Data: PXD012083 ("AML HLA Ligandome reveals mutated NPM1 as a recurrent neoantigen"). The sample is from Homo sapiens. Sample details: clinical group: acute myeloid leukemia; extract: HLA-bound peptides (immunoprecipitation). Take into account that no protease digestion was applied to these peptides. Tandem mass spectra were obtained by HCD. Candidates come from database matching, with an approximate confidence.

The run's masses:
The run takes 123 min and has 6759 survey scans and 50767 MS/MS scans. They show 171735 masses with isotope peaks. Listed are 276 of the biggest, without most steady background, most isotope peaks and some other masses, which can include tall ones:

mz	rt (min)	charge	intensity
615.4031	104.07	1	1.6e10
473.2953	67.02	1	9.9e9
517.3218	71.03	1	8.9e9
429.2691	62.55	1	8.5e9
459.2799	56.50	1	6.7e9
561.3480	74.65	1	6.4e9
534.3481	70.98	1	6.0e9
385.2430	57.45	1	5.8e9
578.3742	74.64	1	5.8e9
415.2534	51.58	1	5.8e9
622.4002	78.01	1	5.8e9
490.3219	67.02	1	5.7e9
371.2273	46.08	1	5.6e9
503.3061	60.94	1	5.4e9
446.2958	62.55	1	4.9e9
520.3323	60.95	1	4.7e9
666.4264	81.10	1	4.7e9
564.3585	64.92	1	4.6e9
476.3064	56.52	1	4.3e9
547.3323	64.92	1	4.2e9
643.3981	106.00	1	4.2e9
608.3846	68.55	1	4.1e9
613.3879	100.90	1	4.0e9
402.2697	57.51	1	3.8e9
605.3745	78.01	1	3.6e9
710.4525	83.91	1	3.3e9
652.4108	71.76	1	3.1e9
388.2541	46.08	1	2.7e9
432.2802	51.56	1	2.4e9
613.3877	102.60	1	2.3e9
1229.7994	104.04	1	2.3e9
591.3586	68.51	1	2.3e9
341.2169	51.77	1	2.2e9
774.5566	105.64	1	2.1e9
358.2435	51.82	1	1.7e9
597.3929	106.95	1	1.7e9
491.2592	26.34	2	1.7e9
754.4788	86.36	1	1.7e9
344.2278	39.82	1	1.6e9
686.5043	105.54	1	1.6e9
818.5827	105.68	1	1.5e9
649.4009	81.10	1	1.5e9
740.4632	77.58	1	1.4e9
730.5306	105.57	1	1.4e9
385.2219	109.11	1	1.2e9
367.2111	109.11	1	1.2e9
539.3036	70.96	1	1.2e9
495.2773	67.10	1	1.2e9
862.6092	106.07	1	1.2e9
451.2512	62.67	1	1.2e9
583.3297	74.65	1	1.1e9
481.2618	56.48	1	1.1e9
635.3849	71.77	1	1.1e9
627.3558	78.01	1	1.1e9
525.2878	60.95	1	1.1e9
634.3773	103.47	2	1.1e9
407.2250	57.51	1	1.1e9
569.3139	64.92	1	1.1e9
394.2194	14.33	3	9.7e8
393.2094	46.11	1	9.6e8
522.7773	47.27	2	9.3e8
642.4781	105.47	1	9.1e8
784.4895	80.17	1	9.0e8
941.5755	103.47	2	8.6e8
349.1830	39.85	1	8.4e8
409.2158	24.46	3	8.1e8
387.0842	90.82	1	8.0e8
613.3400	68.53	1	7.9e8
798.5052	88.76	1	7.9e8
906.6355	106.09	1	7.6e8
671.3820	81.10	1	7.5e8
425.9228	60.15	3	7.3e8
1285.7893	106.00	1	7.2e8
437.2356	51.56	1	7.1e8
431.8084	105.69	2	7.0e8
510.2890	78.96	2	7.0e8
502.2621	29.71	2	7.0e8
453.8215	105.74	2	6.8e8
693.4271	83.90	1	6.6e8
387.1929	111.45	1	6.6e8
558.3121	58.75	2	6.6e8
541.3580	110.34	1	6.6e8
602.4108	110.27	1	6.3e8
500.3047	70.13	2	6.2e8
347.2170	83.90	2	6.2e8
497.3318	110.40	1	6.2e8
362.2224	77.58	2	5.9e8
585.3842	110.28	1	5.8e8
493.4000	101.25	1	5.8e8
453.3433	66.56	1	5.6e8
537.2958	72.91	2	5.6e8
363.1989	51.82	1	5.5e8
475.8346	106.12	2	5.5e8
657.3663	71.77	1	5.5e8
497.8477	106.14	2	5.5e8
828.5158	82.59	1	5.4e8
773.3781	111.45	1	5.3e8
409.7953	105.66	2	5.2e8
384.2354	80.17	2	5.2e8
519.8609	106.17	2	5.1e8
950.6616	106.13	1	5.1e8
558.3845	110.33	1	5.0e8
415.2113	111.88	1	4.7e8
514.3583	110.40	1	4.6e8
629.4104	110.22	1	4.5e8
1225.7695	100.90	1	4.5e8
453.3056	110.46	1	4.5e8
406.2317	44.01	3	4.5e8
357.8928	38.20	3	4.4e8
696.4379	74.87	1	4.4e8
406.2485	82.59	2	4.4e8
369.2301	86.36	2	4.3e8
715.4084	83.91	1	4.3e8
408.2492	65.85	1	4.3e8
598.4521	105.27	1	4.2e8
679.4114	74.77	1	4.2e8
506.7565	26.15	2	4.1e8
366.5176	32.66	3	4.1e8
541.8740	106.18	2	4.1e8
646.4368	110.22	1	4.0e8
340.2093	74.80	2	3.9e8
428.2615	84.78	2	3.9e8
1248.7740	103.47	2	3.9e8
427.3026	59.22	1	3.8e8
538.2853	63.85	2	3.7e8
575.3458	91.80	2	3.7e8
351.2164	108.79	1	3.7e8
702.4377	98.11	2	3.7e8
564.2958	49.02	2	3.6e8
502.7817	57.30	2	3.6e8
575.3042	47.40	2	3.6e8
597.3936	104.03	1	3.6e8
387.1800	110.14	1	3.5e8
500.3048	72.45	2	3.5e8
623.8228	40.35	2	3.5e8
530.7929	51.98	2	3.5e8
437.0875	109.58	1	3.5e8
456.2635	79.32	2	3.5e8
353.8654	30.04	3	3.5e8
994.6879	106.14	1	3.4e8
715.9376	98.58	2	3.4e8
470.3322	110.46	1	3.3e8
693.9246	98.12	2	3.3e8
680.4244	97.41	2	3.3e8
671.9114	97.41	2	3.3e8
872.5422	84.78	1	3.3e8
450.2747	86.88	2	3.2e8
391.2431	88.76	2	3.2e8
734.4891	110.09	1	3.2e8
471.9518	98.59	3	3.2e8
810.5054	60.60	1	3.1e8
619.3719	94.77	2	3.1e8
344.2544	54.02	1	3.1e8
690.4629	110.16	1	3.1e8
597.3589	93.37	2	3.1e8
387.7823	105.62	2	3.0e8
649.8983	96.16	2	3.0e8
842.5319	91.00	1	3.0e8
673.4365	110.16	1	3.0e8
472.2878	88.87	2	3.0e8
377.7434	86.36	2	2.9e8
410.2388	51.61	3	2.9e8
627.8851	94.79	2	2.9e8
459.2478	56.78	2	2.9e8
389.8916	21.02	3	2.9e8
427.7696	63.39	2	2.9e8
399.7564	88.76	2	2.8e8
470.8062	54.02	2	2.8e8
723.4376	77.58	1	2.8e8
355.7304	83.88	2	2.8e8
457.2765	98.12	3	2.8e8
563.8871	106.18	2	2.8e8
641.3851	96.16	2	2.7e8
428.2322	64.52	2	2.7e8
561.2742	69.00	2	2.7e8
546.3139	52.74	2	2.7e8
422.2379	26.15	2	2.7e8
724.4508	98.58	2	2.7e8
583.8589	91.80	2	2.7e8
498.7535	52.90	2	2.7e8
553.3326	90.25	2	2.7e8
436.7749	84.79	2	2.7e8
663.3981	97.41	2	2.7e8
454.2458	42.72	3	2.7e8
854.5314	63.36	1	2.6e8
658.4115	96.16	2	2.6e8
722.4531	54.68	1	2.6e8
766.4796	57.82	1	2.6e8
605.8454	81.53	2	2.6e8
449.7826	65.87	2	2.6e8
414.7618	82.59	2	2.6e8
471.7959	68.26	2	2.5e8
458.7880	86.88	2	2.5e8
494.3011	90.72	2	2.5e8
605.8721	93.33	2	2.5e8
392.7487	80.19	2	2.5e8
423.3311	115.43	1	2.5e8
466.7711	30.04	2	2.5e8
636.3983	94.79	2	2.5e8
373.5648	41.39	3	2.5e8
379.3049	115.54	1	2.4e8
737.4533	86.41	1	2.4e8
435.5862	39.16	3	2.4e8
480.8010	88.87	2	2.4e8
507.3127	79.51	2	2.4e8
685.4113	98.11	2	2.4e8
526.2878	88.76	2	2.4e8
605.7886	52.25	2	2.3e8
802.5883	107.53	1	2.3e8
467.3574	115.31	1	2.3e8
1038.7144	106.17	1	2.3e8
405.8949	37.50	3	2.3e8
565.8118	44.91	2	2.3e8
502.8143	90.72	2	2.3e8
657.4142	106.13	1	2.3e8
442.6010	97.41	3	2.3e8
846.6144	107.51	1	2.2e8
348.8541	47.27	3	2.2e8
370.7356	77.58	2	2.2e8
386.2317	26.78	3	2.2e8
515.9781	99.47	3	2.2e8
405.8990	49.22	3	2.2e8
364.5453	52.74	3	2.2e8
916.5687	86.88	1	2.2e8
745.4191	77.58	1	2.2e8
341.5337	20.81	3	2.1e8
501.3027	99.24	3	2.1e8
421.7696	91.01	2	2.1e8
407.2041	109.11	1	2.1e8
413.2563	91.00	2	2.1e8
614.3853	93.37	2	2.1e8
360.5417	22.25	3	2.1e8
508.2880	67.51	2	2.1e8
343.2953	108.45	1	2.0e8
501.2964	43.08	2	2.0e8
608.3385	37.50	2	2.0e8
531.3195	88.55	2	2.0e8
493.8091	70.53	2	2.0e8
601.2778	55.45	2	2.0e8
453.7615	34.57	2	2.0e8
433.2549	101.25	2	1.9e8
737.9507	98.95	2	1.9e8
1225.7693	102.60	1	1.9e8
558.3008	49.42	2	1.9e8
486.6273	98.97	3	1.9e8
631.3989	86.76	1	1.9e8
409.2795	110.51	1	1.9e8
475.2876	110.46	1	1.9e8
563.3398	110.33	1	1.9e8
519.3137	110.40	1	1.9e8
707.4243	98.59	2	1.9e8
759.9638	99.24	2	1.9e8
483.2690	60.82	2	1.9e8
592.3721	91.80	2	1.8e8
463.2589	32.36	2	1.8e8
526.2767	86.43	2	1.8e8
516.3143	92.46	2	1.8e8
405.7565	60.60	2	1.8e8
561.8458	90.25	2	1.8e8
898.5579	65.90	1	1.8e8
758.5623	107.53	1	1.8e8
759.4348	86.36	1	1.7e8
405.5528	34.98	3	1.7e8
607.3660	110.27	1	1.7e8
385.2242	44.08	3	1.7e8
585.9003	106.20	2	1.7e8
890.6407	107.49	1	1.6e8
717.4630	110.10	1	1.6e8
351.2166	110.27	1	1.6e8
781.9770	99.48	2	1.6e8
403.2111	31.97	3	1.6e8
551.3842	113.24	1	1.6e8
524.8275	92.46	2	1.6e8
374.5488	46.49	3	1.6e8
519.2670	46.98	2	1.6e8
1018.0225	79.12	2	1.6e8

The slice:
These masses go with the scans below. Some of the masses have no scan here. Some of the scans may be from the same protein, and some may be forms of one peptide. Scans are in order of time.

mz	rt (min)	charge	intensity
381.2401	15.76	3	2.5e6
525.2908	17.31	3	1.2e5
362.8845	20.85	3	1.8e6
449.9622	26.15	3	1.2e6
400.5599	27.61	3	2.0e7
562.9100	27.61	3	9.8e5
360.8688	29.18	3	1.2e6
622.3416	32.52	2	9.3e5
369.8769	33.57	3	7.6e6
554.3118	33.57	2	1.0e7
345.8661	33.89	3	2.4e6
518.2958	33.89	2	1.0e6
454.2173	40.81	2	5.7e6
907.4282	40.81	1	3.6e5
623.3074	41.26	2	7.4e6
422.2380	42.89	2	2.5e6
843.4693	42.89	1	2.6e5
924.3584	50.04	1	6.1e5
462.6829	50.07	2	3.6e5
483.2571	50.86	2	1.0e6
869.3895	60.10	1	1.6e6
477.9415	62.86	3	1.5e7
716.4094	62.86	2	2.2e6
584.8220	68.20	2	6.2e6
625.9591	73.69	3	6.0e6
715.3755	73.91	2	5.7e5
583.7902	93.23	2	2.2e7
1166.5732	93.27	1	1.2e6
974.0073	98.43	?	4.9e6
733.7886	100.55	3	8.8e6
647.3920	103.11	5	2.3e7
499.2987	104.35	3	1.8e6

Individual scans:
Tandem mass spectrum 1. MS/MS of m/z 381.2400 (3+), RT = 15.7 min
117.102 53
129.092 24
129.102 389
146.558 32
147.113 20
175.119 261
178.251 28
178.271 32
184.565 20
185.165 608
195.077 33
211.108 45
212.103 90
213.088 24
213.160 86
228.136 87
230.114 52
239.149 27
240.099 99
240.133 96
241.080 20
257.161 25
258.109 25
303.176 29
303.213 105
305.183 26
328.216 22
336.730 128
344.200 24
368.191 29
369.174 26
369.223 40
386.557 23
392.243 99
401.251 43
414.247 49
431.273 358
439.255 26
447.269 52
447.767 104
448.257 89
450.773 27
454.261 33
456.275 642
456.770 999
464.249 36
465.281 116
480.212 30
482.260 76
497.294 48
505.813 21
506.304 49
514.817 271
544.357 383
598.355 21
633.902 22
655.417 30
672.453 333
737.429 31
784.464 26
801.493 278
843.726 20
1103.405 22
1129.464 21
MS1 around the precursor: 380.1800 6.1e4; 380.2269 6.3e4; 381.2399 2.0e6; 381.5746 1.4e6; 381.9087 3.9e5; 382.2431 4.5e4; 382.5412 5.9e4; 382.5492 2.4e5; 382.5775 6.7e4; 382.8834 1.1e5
Identified fragments: 175.119 y1 | 185.165 a2 | 213.160 b2 | 228.136 int. VQ | 230.114 int. QE-CO | 240.099 int. QE-H2O | 257.161 int. QK | 258.109 int. QE | 303.213 y2 | 328.216 y5-NH3++ | 336.730 y5++ | 392.243 y6-H2O++ | 401.251 y6++ | 414.247 y3-NH3 | 431.273 y3 | 456.275 y7-H2O++ | 456.770 y7-NH3++ | 465.281 y7++ | 505.813 y8-H2O++ | 506.304 y8-NH3++ | 514.817 y8++ | 544.357 y4 | 598.355 b5 | 672.453 y5 | 784.464 y6-NH3 | 801.493 y6
Best candidate: LVQEKIQKR (0.99)
Protein: Actin nucleation-promoting factor WAS (WAS, P42768)

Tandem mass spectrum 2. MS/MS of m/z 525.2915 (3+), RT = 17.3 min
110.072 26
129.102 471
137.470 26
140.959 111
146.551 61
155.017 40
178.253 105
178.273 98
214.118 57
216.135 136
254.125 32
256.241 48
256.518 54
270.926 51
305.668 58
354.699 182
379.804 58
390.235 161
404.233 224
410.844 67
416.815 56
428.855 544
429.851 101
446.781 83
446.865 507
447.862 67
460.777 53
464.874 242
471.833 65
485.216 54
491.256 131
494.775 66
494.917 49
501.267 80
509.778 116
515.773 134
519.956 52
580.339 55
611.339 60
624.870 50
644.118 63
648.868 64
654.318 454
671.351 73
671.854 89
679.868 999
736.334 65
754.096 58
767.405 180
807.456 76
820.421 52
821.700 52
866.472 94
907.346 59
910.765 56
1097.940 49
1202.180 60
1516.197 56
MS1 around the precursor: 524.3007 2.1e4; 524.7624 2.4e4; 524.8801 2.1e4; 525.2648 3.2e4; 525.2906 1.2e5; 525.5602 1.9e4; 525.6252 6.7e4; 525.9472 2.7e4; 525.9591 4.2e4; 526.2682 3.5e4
Identified fragments: 110.072 imm. H | 216.135 b2 | 354.699 b6++ | 404.233 b7++ | 460.777 b8++ | 491.256 y4 | 611.339 y10++ | 654.318 y5 | 671.351 y11-NH3++ | 671.854 y11-NH3++ 13C | 679.868 y11++ | 767.405 y6 | 807.456 b7 | 866.472 y7
Best candidate: SKHRAQVIYTRNT (0.99)
Protein: Small ribosomal subunit protein eS25 (RPS25, P62851)

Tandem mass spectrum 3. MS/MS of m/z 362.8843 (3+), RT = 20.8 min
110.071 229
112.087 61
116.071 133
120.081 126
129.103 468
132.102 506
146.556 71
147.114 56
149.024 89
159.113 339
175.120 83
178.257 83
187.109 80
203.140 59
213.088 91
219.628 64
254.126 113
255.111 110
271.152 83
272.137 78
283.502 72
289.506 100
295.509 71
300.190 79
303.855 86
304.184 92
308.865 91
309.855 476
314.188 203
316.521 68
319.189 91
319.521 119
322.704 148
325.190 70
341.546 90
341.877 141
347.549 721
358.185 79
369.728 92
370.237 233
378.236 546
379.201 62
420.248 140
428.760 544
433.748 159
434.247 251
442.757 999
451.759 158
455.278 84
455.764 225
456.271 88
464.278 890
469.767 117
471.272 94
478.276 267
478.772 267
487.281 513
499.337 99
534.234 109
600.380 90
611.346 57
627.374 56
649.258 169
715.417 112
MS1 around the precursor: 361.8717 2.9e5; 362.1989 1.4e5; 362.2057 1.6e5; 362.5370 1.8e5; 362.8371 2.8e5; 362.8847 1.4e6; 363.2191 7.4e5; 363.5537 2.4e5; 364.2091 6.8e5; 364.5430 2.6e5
Identified fragments: 112.087 imm. R-NH3 | 132.102 y1 | 203.140 y2 | 254.126 b2-NH3 | 271.152 b2 | 314.188 b5++ | 358.185 b3 | 369.728 b6-NH3++ | 378.236 b6++ | 433.748 b7-H2O++ | 434.247 b7-NH3++ | 442.757 b7++ | 469.767 b8-NH3++ | 471.272 b4 | 478.276 b8++ | 627.374 b5
Best candidate: NRSLRKEAL (0.99)
Protein: Inactive hydroxysteroid dehydrogenase-like protein 1 (HSDL1, Q3SXM5)

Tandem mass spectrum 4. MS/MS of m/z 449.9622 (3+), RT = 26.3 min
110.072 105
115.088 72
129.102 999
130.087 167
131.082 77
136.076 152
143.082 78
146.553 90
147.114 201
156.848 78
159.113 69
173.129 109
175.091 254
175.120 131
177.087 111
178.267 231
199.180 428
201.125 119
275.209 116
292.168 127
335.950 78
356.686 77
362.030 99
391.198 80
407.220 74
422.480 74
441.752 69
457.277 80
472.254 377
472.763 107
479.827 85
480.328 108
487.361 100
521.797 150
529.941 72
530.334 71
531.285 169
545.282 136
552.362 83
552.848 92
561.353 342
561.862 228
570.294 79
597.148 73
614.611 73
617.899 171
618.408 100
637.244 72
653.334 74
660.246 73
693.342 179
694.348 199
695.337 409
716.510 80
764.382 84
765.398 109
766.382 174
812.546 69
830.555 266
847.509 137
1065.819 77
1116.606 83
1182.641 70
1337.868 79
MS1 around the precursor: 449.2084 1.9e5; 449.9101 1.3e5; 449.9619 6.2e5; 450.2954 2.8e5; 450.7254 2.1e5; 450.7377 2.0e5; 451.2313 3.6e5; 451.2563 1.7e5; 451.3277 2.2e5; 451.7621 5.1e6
Identified fragments: 129.102 y1-H2O | 130.087 y1-NH3 | 136.076 imm. Y | 147.114 y1 | 199.180 a2 | 275.209 y2 | 457.277 int. NTKL | 479.827 y8++ | 487.361 y4 | 552.362 y9-H2O++ | 552.848 y9-NH3++ | 561.353 y9++ | 617.899 y10++ | 716.510 y6 | 812.546 y7-H2O | 830.555 y7
Best candidate: LIYKNTKLVKK (0.99)
Protein: Small conductance calcium-activated potassium channel protein 2 (KCNN2, Q9H2S1)

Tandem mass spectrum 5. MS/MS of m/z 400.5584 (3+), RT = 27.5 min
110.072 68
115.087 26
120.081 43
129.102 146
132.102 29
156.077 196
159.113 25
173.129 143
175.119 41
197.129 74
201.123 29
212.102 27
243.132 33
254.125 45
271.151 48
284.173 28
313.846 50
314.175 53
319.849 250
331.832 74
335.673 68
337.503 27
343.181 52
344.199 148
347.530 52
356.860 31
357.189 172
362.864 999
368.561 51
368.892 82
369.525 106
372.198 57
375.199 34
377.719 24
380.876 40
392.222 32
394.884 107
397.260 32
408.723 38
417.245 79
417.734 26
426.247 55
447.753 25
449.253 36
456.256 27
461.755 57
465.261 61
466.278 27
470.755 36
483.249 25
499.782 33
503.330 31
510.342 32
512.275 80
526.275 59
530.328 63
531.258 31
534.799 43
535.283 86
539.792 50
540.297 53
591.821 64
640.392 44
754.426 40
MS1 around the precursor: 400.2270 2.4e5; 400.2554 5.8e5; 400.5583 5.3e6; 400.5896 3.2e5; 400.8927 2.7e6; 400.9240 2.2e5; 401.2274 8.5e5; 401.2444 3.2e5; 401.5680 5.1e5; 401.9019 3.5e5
Identified fragments: 132.102 y1 | 243.132 y2-H2O | 254.125 b2-NH3 | 271.151 b2 | 335.673 b5++ | 372.198 a3 | 394.884 prec-NH3+++ | 417.245 y3 | 456.256 y7-H2O++ | 461.755 b7-NH3++ | 465.261 y7++ | 526.275 b8-NH3++ | 530.328 y4 | 534.799 y8-NH3++
Best candidate: NRENRIREL (0.98)
Protein: Homeobox protein Hox-A10 (HOXA10, P31260) (or a close relative)

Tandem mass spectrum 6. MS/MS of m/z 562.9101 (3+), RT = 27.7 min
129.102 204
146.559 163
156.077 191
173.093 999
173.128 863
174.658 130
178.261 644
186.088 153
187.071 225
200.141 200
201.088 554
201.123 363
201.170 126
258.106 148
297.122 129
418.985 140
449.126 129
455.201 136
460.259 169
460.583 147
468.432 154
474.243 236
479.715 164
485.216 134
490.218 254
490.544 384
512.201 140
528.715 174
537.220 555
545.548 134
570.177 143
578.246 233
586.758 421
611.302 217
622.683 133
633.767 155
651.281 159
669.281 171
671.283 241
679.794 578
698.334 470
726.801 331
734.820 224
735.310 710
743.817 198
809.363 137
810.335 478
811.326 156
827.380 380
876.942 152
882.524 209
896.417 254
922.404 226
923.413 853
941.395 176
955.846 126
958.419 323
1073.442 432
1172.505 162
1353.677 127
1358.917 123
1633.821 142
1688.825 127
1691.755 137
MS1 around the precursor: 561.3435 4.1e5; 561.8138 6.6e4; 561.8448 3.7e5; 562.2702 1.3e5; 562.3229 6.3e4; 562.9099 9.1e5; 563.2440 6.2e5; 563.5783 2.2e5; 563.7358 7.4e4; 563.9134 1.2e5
Identified fragments: 173.093 a2 | 186.088 y2-H2O | 187.071 y2-NH3 | 201.088 b2 | 474.243 y4 | 479.715 y8++ | 528.715 y9-NH3++ | 537.220 y9++ | 578.246 y10-NH3++ | 586.758 y10++ | 611.302 y5 | 651.281 y11++ | 671.283 y12-NH3++ | 679.794 y12++ | 698.334 y6 | 734.820 y13-H2O++ | 735.310 y13-NH3++ | 743.817 y13++ | 809.363 y7-H2O | 810.335 y7-NH3 | 827.380 y7 | 941.395 y8-NH3 | 958.419 y8 | 1073.442 y9 | 1172.505 y10
Best candidate: AEQGEVDMESHRNAN (0.99)
Protein: CD99 antigen (CD99, P14209)

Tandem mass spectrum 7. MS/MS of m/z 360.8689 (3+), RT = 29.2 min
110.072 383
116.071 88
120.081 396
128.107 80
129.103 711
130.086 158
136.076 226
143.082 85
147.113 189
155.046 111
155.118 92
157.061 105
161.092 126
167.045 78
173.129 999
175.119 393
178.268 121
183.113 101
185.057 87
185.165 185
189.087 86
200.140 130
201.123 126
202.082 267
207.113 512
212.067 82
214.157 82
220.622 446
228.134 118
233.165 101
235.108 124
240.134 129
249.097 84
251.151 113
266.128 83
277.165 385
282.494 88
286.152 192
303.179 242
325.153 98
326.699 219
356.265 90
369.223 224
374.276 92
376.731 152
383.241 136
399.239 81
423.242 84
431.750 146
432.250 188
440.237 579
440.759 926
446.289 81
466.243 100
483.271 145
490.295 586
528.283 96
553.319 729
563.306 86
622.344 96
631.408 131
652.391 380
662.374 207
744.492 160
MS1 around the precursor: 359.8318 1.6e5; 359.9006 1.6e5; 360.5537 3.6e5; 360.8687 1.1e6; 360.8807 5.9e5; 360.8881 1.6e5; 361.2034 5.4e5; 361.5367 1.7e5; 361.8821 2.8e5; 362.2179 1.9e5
Identified fragments: 110.072 imm. H | 175.119 y1 | 185.057 b2-NH3 | 202.082 b2 | 220.622 y3++ | 277.165 y4++ | 286.152 y2-NH3 | 303.179 y2 | 326.699 y5++ | 383.241 y6++ | 431.750 y7-NH3++ | 440.237 y3 | 528.283 b5 | 553.319 y4 | 652.391 y5
Best candidate: NSNLVIHQR (0.50); or NSNLVLHQR (0.50)
Protein: Zinc finger protein 544 (ZNF544, Q6NX49) (or a close relative)

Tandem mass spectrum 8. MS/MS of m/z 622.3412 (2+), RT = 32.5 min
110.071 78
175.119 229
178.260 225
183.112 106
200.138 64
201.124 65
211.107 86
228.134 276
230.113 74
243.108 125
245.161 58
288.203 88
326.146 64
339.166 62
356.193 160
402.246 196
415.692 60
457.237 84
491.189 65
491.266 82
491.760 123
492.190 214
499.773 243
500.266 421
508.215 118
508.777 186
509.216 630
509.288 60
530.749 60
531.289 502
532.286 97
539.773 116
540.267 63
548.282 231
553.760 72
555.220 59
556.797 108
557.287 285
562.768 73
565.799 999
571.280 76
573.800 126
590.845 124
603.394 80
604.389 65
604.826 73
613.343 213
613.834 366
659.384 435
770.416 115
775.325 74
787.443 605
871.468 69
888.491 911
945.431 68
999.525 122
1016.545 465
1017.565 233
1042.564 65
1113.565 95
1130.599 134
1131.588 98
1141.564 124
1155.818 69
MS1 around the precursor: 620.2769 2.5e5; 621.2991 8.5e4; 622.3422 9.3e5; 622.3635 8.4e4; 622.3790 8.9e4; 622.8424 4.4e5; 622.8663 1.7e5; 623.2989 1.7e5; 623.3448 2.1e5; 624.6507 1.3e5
Identified fragments: 175.119 y1 | 200.138 a2 | 211.107 b2-NH3 | 228.134 b2 | 230.113 int. QT | 243.108 int. NQ | 288.203 y2 | 339.166 b3-NH3 | 356.193 b3 | 402.246 y3 | 457.237 b4 | 499.773 y8-H2O++ | 500.266 y8-NH3++ | 508.777 y8++ | 531.289 y4 | 556.797 y9-H2O++ | 557.287 y9-NH3++ | 565.799 y9++ | 613.834 prec-NH3++ | 659.384 y5 | 770.416 y6-NH3 | 787.443 y6 | 871.468 y7-NH3 | 888.491 y7 | 999.525 y8-NH3 | 1016.545 y8 | 1113.565 y9-NH3 | 1130.599 y9
Best candidate: INQTQKENLR (0.99)
Protein: Large ribosomal subunit protein uL29 (RPL35, P42766)

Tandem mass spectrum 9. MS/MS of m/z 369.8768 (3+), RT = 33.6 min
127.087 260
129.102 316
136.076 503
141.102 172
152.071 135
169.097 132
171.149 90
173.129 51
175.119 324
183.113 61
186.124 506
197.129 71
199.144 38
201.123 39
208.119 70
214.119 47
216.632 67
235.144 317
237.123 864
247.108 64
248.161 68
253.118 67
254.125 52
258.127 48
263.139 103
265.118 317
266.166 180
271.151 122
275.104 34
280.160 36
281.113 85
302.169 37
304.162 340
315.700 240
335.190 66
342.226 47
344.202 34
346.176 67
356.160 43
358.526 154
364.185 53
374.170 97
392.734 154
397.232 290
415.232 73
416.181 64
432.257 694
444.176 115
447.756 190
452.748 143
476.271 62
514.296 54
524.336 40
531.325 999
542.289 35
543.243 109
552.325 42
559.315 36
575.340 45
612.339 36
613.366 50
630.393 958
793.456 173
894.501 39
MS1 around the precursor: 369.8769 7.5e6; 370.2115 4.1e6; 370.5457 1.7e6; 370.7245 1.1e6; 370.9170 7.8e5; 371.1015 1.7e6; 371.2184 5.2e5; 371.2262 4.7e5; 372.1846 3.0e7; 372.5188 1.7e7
Identified fragments: 136.076 imm. Y | 171.149 int. VV-CO | 173.129 int. VT-CO | 175.119 y1 | 183.113 int. VT-H2O | 186.124 a2 | 199.144 int. VV | 201.123 int. VT | 208.119 y3-NH3++ | 214.119 b2 | 216.632 y3++ | 235.144 int. YV-CO | 237.123 int. TY-CO | 247.108 int. TY-H2O | 263.139 int. YV | 265.118 int. TY | 266.166 y4++ | 304.162 y2 | 315.700 y5++ | 346.176 int. VTY-H2O | 364.185 int. VTY | 397.232 y6++ | 415.232 y3-NH3 | 432.257 y3 | 447.756 y7++ | 514.296 y4-NH3 | 531.325 y4 | 613.366 y5-NH3 | 630.393 y5 | 793.456 y6 | 894.501 y7
Best candidate: NVTYVVKER (0.99)
Protein: Filamin-B (FLNB, O75369)

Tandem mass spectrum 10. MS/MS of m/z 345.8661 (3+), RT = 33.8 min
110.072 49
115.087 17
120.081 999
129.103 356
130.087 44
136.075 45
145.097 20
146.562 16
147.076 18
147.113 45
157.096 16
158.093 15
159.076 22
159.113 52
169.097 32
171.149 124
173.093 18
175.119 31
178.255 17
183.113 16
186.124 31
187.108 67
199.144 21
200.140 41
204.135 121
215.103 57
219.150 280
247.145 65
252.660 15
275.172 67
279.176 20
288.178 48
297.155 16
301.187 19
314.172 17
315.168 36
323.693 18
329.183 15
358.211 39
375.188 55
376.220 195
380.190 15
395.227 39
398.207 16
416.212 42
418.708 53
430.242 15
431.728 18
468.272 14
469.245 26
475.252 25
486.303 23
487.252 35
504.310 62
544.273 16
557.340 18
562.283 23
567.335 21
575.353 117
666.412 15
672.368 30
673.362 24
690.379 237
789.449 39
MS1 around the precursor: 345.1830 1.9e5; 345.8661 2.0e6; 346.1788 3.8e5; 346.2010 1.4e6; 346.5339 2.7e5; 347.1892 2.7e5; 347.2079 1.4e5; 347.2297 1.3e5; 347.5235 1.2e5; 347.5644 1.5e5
Identified fragments: 120.081 imm. F | 129.103 y1-H2O | 130.087 y1-NH3 | 145.097 int. TA-CO | 147.113 y1 | 171.149 int. VV-CO | 173.093 int. TA | 186.124 y2-H2O | 187.108 y2-NH3 | 199.144 int. VV | 200.140 int. AK | 204.135 y2 | 215.103 int. VD | 219.150 a2 | 247.145 b2 | 252.660 y5++ | 275.172 y3 | 279.176 y6-H2O++ | 288.178 y6++ | 301.187 int. AKT | 314.172 int. VVD | 315.168 int. DAK | 358.211 y4-H2O | 376.220 y4 | 395.227 y8++ | 416.212 int. DAKT | 486.303 y5-H2O | 504.310 y5 | 557.340 y6-H2O | 575.353 y6 | 672.368 y7-H2O | 690.379 y7 | 789.449 y8
Best candidate: FVVDAKTAGK (0.99)
Protein: Filamin-B (FLNB, O75369)

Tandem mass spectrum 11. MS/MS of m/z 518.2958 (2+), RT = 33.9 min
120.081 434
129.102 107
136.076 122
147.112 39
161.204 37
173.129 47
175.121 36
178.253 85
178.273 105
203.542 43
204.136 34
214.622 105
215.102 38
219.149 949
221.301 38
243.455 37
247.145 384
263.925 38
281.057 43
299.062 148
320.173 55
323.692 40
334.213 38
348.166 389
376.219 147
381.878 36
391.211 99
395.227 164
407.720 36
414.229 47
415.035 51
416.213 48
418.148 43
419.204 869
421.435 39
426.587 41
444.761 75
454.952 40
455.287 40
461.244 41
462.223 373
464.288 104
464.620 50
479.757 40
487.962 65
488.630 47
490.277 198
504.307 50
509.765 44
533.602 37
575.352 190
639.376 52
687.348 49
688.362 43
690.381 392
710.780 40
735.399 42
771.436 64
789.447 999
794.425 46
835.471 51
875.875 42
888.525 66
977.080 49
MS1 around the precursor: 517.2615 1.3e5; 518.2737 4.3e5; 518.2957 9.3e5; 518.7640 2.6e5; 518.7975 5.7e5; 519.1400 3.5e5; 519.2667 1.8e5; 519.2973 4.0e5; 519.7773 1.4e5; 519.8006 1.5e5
The same neutral mass as scan 10, at another charge and at about the same time. Recurring here: that scan's y1, y2, y4, y5, y6, y7, y8 and y8++.
Identified fragments: 120.081 imm. F | 129.102 y1-H2O | 147.112 y1 | 204.136 y2 | 215.102 int. VD | 219.149 a2 | 247.145 b2 | 376.219 y4 | 395.227 y8++ | 407.720 b8-H2O++ | 416.213 int. DAKT | 444.761 y9++ | 461.244 b4 | 504.307 y5 | 575.352 y6 | 690.381 y7 | 771.436 y8-H2O | 789.447 y8 | 888.525 y9
Best candidate: FVVDAKTAGK (0.99)
Protein: Filamin-B (FLNB, O75369)

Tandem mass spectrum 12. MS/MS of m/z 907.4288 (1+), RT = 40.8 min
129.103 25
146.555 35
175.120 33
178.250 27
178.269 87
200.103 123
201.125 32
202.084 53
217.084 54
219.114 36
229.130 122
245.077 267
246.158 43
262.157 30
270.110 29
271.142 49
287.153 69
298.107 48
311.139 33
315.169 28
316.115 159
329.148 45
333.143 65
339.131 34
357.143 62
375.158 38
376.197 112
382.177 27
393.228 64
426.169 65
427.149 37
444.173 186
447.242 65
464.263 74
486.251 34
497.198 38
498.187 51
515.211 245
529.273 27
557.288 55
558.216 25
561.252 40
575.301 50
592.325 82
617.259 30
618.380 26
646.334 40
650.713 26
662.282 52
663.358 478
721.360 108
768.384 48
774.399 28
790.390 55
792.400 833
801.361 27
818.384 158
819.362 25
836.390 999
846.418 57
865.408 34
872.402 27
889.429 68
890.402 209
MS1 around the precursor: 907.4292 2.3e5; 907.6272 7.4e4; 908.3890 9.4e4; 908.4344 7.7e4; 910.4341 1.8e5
Identified fragments: 200.103 int. AQ | 217.084 a2 | 219.114 int. AF | 245.077 b2 | 246.158 y2 | 271.142 int. AQA | 311.139 int. EAQ-H2O | 316.115 b3 | 329.148 int. EAQ | 393.228 y3 | 426.169 b4-H2O | 427.149 b4-NH3 | 444.173 b4 | 447.242 y4-NH3 | 464.263 y4 | 497.198 b5-H2O | 498.187 b5-NH3 | 515.211 b5 | 575.301 y5-NH3 | 592.325 y5 | 646.334 y6-NH3 | 662.282 b6 | 663.358 y6 | 774.399 y7-H2O | 790.390 a7 | 792.400 y7 | 801.361 b7-NH3 | 818.384 b7 | 889.429 prec-H2O | 890.402 prec-NH3
Best candidate: DEAQAFRA (0.99)
Protein: Actin nucleation-promoting factor WAS (WAS, P42768)

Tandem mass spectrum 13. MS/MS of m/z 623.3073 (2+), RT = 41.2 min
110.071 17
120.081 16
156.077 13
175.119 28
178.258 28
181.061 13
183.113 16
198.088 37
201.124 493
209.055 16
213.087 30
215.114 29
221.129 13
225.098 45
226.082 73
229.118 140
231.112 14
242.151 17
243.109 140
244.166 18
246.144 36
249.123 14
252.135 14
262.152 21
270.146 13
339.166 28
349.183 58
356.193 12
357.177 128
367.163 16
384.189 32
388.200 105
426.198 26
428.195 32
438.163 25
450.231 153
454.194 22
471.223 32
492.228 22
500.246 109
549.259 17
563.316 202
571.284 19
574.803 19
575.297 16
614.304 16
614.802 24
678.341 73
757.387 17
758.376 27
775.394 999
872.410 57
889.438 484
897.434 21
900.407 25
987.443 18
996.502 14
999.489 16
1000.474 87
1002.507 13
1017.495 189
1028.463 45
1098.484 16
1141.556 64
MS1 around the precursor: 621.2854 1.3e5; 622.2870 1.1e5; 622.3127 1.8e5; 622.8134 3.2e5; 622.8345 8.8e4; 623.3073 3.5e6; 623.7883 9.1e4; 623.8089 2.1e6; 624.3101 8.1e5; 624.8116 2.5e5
Identified fragments: 175.119 y1 | 201.124 a2 | 213.087 int. PD | 215.114 int. QN-CO | 229.118 b2 | 242.151 int. IQ | 243.109 int. QN | 262.152 y2 | 339.166 b3-H2O | 349.183 y3 | 356.193 int. IQN | 357.177 b3 | 388.200 y7++ | 450.231 y4 | 454.194 b4-NH3 | 471.223 b4 | 500.246 y9-H2O++ | 563.316 y5 | 614.304 prec-H2O++ | 614.802 prec-H2O++ 13C | 678.341 y6 | 757.387 y7-H2O | 775.394 y7 | 872.410 y8-NH3 | 889.438 y8 | 897.434 b8 | 999.489 y9-H2O | 1000.474 y9-NH3 | 1017.495 y9
Best candidate: DIQNPDITSSR (0.99)
Protein: Actin nucleation-promoting factor WAS (WAS, P42768)

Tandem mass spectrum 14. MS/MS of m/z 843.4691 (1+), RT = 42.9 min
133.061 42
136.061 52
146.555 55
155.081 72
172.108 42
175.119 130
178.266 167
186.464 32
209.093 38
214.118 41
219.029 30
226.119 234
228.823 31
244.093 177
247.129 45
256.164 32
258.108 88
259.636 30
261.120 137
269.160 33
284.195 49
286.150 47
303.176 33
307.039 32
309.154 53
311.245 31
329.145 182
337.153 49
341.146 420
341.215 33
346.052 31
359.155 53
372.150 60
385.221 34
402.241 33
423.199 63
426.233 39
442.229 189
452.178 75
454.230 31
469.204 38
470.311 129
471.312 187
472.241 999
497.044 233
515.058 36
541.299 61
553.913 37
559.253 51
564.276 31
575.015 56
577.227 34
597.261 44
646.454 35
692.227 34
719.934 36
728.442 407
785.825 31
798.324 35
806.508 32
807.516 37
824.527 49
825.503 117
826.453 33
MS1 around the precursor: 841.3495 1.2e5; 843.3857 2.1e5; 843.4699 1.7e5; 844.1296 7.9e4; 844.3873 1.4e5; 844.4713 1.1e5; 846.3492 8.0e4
Identified fragments: 175.119 y1 | 214.118 int. AAA | 256.164 int. AAL | 258.108 b3 | 284.195 int. ALV | 303.176 y3 | 329.145 b4 | 341.215 int. LVAG | 385.221 y4-NH3 | 402.241 y4 | 442.229 b5 | 541.299 b6 | 728.442 y8
Best candidate: DAAALVAGR (0.98)
Protein: tRNA (guanosine(18)-2'-O)-methyltransferase TARBP1 (TARBP1, Q13395)

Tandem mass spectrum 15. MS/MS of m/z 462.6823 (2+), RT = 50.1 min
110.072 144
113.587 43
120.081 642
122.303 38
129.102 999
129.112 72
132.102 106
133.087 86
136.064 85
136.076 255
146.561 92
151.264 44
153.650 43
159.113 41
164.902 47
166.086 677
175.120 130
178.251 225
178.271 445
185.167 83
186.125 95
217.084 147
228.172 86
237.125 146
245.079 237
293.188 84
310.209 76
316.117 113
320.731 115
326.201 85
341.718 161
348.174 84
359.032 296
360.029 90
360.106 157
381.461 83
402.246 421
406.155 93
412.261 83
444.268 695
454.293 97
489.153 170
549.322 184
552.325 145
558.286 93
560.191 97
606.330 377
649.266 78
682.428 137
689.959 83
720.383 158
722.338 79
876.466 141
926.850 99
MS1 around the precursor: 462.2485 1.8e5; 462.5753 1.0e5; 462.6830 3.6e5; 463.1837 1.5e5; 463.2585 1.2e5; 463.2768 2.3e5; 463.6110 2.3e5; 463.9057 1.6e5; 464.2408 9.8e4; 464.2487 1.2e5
Identified fragments: 120.081 imm. F | 166.086 y1 | 217.084 a2 | 237.125 y2 | 245.079 b2 | 316.117 int. DEA | 360.106 b3 | 489.153 b4 | 560.191 b5
Best candidate: DEDEAQAF (0.99)
Protein: Actin nucleation-promoting factor WAS (WAS, P42768)

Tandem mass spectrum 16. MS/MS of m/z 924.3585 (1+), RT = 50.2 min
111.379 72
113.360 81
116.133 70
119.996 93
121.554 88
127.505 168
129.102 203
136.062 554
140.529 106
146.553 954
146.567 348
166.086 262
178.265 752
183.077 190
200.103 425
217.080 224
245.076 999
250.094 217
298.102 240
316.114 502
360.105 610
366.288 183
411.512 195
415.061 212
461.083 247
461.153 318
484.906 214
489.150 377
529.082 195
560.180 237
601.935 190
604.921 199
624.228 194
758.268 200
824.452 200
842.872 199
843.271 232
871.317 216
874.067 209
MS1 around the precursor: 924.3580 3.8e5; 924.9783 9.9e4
Same neutral mass as scan 15, at another charge and at about the same time. Recurring here: that scan's b2, b3, b4, b5 and y1.
Identified fragments: 166.086 y1 | 217.080 a2 | 245.076 b2 | 298.102 int. DEA-H2O | 316.114 int. DEA | 360.105 b3 | 461.153 a4 | 489.150 b4 | 560.180 b5
Best candidate: DEDEAQAF (0.98)
Protein: Actin nucleation-promoting factor WAS (WAS, P42768)

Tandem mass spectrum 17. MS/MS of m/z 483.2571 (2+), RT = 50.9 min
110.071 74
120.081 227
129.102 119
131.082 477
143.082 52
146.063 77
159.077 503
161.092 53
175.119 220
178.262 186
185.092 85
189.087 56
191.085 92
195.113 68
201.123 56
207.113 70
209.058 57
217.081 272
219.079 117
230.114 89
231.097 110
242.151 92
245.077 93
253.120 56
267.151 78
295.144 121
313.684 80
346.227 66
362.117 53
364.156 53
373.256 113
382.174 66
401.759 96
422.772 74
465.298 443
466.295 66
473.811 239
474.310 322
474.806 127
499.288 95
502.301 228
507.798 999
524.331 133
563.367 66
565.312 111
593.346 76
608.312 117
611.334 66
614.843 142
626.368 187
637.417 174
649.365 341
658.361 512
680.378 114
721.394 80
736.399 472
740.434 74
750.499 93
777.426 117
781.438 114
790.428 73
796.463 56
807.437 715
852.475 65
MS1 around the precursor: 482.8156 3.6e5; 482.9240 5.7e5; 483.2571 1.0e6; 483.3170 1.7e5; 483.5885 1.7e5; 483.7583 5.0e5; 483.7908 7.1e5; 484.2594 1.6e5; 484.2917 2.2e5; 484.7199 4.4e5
Identified fragments: 120.081 imm. F | 131.082 a2 | 159.077 b2 | 175.119 y1 | 230.114 b3 | 373.256 y3 | 502.301 y4 | 649.365 y5 | 736.399 y6 | 807.437 y7
Best candidate: SAASFEVVR (0.99)
Protein: Zinc finger protein 106 (ZNF106, Q9H2Y7)

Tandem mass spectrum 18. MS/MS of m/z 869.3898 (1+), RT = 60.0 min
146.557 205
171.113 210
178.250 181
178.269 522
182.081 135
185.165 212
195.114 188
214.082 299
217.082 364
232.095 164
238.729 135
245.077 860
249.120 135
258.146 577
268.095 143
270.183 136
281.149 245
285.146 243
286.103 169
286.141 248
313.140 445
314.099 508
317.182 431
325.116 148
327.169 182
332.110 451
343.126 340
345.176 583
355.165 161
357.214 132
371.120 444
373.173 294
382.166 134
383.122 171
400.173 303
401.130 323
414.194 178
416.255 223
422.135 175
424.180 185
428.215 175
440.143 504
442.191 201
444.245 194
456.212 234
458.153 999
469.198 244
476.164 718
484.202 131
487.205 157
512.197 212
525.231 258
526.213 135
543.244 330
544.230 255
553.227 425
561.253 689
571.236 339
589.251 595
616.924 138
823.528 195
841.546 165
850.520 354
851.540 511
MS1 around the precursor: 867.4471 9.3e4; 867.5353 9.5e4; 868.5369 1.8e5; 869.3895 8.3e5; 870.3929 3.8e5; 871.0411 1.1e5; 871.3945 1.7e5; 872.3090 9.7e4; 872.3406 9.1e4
Identified fragments: 182.081 y1 | 214.082 int. SSG-H2O | 217.082 a2 | 232.095 int. SSG | 245.077 b2 | 258.146 int. SGL | 270.183 int. GLV | 281.149 y2 | 332.110 b3 | 345.176 int. SSGL | 357.214 int. SGLV | 401.130 b4-H2O | 458.153 b5-H2O | 476.164 b5 | 561.253 a6 | 571.236 b6-H2O | 589.251 b6
Best candidate: DESSGLVY (0.99)
Protein: Bridge-like lipid transfer protein family member 3B (BLTP3B, A0JNW5)

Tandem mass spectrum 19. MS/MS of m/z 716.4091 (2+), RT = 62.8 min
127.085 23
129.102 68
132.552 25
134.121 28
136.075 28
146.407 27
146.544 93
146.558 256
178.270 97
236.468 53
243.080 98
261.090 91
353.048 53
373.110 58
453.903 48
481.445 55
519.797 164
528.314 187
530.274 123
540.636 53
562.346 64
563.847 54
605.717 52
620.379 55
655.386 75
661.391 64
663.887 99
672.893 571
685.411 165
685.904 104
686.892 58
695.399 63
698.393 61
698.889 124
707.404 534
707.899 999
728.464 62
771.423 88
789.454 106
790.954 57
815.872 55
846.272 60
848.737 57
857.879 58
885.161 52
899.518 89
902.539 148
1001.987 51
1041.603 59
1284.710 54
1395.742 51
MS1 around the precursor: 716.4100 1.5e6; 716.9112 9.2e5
Identified fragments: 243.080 b2-H2O | 261.090 b2 | 519.797 b8-NH3++ | 528.314 b8++ | 530.274 b4 | 620.379 b10++ | 655.386 b11-NH3++ | 661.391 y6 | 663.887 b11++ | 707.404 prec-H2O++ | 707.899 prec-NH3++ | 771.423 b6 | 789.454 y7 | 899.518 b7 | 902.539 y8 | 1041.603 y9-NH3
Best candidate: (+42.01)-SMLRLQKRLASS (0.99)
Protein: Large ribosomal subunit protein eL19 (RPL19, P84098)

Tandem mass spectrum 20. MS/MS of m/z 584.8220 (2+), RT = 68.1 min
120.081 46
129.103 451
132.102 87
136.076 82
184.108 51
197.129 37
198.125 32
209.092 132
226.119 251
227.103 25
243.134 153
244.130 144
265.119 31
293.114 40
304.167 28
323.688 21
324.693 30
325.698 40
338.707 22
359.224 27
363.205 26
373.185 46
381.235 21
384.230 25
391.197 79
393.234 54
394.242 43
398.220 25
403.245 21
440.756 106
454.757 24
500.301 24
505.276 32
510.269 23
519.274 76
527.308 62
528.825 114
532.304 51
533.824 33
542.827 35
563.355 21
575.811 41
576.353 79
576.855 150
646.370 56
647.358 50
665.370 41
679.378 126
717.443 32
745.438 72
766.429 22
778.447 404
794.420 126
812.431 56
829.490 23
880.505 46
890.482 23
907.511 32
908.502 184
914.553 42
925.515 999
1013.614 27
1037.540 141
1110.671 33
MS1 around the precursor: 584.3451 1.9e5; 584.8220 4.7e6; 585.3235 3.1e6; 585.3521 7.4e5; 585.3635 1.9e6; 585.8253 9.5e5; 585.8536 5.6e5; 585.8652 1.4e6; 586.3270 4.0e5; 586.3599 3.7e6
Identified fragments: 120.081 imm. F | 132.102 y1 | 136.076 imm. Y | 226.119 b2-H2O | 227.103 b2-NH3 | 243.134 y2-H2O | 244.130 b2 | 265.119 int. YE-CO | 293.114 int. YE | 323.688 b5++ | 363.205 a3 | 373.185 b3-H2O | 391.197 b3 | 403.245 int. FVR | 454.757 b7++ | 510.269 b8-H2O++ | 519.274 b8++ | 527.308 y8++ | 575.811 prec-H2O++ | 646.370 b5 | 679.378 y5 | 717.443 a6 | 745.438 b6 | 778.447 y6 | 880.505 a7 | 890.482 b7-H2O | 907.511 y7-H2O | 908.502 b7 | 925.515 y7 | 1037.540 b8
Best candidate: DKFVRVYEL (0.99)
Protein: Zinc finger protein 106 (ZNF106, Q9H2Y7)

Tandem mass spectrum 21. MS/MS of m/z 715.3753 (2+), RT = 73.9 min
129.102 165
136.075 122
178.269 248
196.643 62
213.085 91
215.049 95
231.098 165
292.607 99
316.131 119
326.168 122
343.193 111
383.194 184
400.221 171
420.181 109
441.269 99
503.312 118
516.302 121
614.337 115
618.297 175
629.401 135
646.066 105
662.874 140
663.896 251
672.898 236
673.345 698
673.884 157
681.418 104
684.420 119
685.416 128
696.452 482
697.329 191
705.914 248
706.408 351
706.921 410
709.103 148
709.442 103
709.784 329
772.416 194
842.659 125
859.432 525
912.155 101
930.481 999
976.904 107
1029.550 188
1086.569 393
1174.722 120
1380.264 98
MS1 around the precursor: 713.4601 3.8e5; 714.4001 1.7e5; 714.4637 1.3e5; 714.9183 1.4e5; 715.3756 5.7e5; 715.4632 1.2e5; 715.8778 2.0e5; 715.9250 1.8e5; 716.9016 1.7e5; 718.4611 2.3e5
Identified fragments: 213.085 b2-H2O | 231.098 b2 | 326.168 b3-H2O | 383.194 b4-H2O | 673.345 y5 | 772.416 y6 | 930.481 y8 | 1029.550 y9 | 1086.569 y10
Best candidate: ETLGVASVPSQWR (0.99)
Protein: Cytoplasmic dynein 2 intermediate chain 2 (DYNC2I2, Q96EX3)

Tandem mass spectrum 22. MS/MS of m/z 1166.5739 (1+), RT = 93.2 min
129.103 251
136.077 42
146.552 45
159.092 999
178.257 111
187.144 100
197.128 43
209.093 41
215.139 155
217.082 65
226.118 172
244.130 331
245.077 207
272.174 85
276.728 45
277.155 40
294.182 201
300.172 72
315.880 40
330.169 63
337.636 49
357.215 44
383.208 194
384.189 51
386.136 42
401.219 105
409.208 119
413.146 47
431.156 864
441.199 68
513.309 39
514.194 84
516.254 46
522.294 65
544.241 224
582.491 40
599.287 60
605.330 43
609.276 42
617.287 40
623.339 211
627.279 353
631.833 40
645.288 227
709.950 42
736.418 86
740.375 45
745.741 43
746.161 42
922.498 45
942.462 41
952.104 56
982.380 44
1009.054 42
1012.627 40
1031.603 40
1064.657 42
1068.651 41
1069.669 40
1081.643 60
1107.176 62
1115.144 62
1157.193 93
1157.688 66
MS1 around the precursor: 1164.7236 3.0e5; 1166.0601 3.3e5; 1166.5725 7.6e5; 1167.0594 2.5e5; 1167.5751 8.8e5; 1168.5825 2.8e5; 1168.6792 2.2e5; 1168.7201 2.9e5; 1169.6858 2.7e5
Identified fragments: 159.092 imm. W | 187.144 int. IT-CO | 197.128 int. IT-H2O | 215.139 int. IT | 217.082 a2 | 244.130 int. DK | 245.077 b2 | 272.174 int. WI-CO | 294.182 y2 | 300.172 int. WI | 330.169 int. TID | 357.215 int. IDK | 383.208 int. WIT-H2O | 401.219 int. WIT | 409.208 y3 | 431.156 b3 | 522.294 y4 | 544.241 b4 | 605.330 y5-H2O | 623.339 y5 | 627.279 b5-H2O | 645.288 b5 | 736.418 y6 | 922.498 y7
Best candidate: DEWITIDKF (0.99)
Protein: tRNA (guanosine(18)-2'-O)-methyltransferase TARBP1 (TARBP1, Q13395)

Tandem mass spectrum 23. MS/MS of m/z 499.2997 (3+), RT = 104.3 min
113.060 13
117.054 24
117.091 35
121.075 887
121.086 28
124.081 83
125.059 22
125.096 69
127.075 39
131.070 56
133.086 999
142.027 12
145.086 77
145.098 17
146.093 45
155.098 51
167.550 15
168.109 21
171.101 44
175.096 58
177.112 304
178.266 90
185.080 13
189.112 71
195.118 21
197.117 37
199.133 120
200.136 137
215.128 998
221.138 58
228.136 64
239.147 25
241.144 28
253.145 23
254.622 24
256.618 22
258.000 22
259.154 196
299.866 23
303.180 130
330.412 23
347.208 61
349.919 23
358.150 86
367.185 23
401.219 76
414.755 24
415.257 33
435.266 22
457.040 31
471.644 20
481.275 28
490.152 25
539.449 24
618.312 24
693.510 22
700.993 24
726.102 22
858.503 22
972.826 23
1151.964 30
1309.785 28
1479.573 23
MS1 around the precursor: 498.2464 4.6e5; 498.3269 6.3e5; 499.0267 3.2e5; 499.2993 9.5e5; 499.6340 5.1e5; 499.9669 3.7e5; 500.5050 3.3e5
Identified fragments: no ion series assigned
Best candidate: not identified

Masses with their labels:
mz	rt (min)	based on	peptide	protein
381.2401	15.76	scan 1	LVQEKIQKR	WAS
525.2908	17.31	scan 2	SKHRAQVIYTRNT	RPS25
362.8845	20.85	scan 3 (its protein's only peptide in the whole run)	NRSLRKEAL	HSDL1 (rests on one peptide)
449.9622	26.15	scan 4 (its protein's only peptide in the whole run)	LIYKNTKLVKK	KCNN2 (rests on one peptide)
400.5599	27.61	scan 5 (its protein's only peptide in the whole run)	NRENRIREL	HOXA10 (or a close relative) (rests on one peptide)
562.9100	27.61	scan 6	AEQGEVDMESHRNAN	CD99
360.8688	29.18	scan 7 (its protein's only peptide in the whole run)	NSNLVIHQR (I or L uncertain)	ZNF544 (or a close relative) (rests on one peptide)
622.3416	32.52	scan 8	INQTQKENLR	RPL35
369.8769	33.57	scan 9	NVTYVVKER	FLNB
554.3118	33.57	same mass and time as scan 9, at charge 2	NVTYVVKER	FLNB
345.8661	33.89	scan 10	FVVDAKTAGK	FLNB
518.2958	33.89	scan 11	FVVDAKTAGK	FLNB
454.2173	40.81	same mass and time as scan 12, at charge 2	DEAQAFRA	WAS
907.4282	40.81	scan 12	DEAQAFRA	WAS
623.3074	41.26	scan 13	DIQNPDITSSR	WAS
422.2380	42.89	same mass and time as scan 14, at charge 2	DAAALVAGR	TARBP1
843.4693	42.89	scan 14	DAAALVAGR	TARBP1
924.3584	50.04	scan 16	DEDEAQAF	WAS
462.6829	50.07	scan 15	DEDEAQAF	WAS
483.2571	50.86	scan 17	SAASFEVVR	ZNF106
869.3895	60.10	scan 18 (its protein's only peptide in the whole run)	DESSGLVY	BLTP3B (rests on one peptide)
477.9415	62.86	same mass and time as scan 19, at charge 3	(+42.01)-SMLRLQKRLASS	RPL19
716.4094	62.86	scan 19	(+42.01)-SMLRLQKRLASS	RPL19
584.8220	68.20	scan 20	DKFVRVYEL	ZNF106
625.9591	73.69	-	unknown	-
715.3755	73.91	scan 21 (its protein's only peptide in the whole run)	ETLGVASVPSQWR	DYNC2I2 (rests on one peptide)
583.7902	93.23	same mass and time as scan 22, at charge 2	DEWITIDKF	TARBP1
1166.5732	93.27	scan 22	DEWITIDKF	TARBP1
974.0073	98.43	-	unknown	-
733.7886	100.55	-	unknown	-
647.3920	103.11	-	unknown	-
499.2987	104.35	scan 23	unknown	-

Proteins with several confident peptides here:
- Scans 1, 12, 13, 15 and 16: 4 peptides of Actin nucleation-promoting factor WAS (WAS, P42768). These scans cover residues 130-148 and 201-211 of its 502 residues.
- Scans 9, 10 and 11: 2 peptides of Filamin-B (FLNB, O75369). These scans cover residues 1636-1645 and 2570-2578 of its 2602 residues.
- Scans 14 and 22: 2 peptides of tRNA (guanosine(18)-2'-O)-methyltransferase TARBP1 (TARBP1, Q13395). These scans cover residues 186-194 and 1372-1380 of its 1621 residues.
- Scans 17 and 20: 2 peptides of Zinc finger protein 106 (ZNF106, Q9H2Y7). These scans cover residues 422-430 and 1759-1767 of its 1883 residues.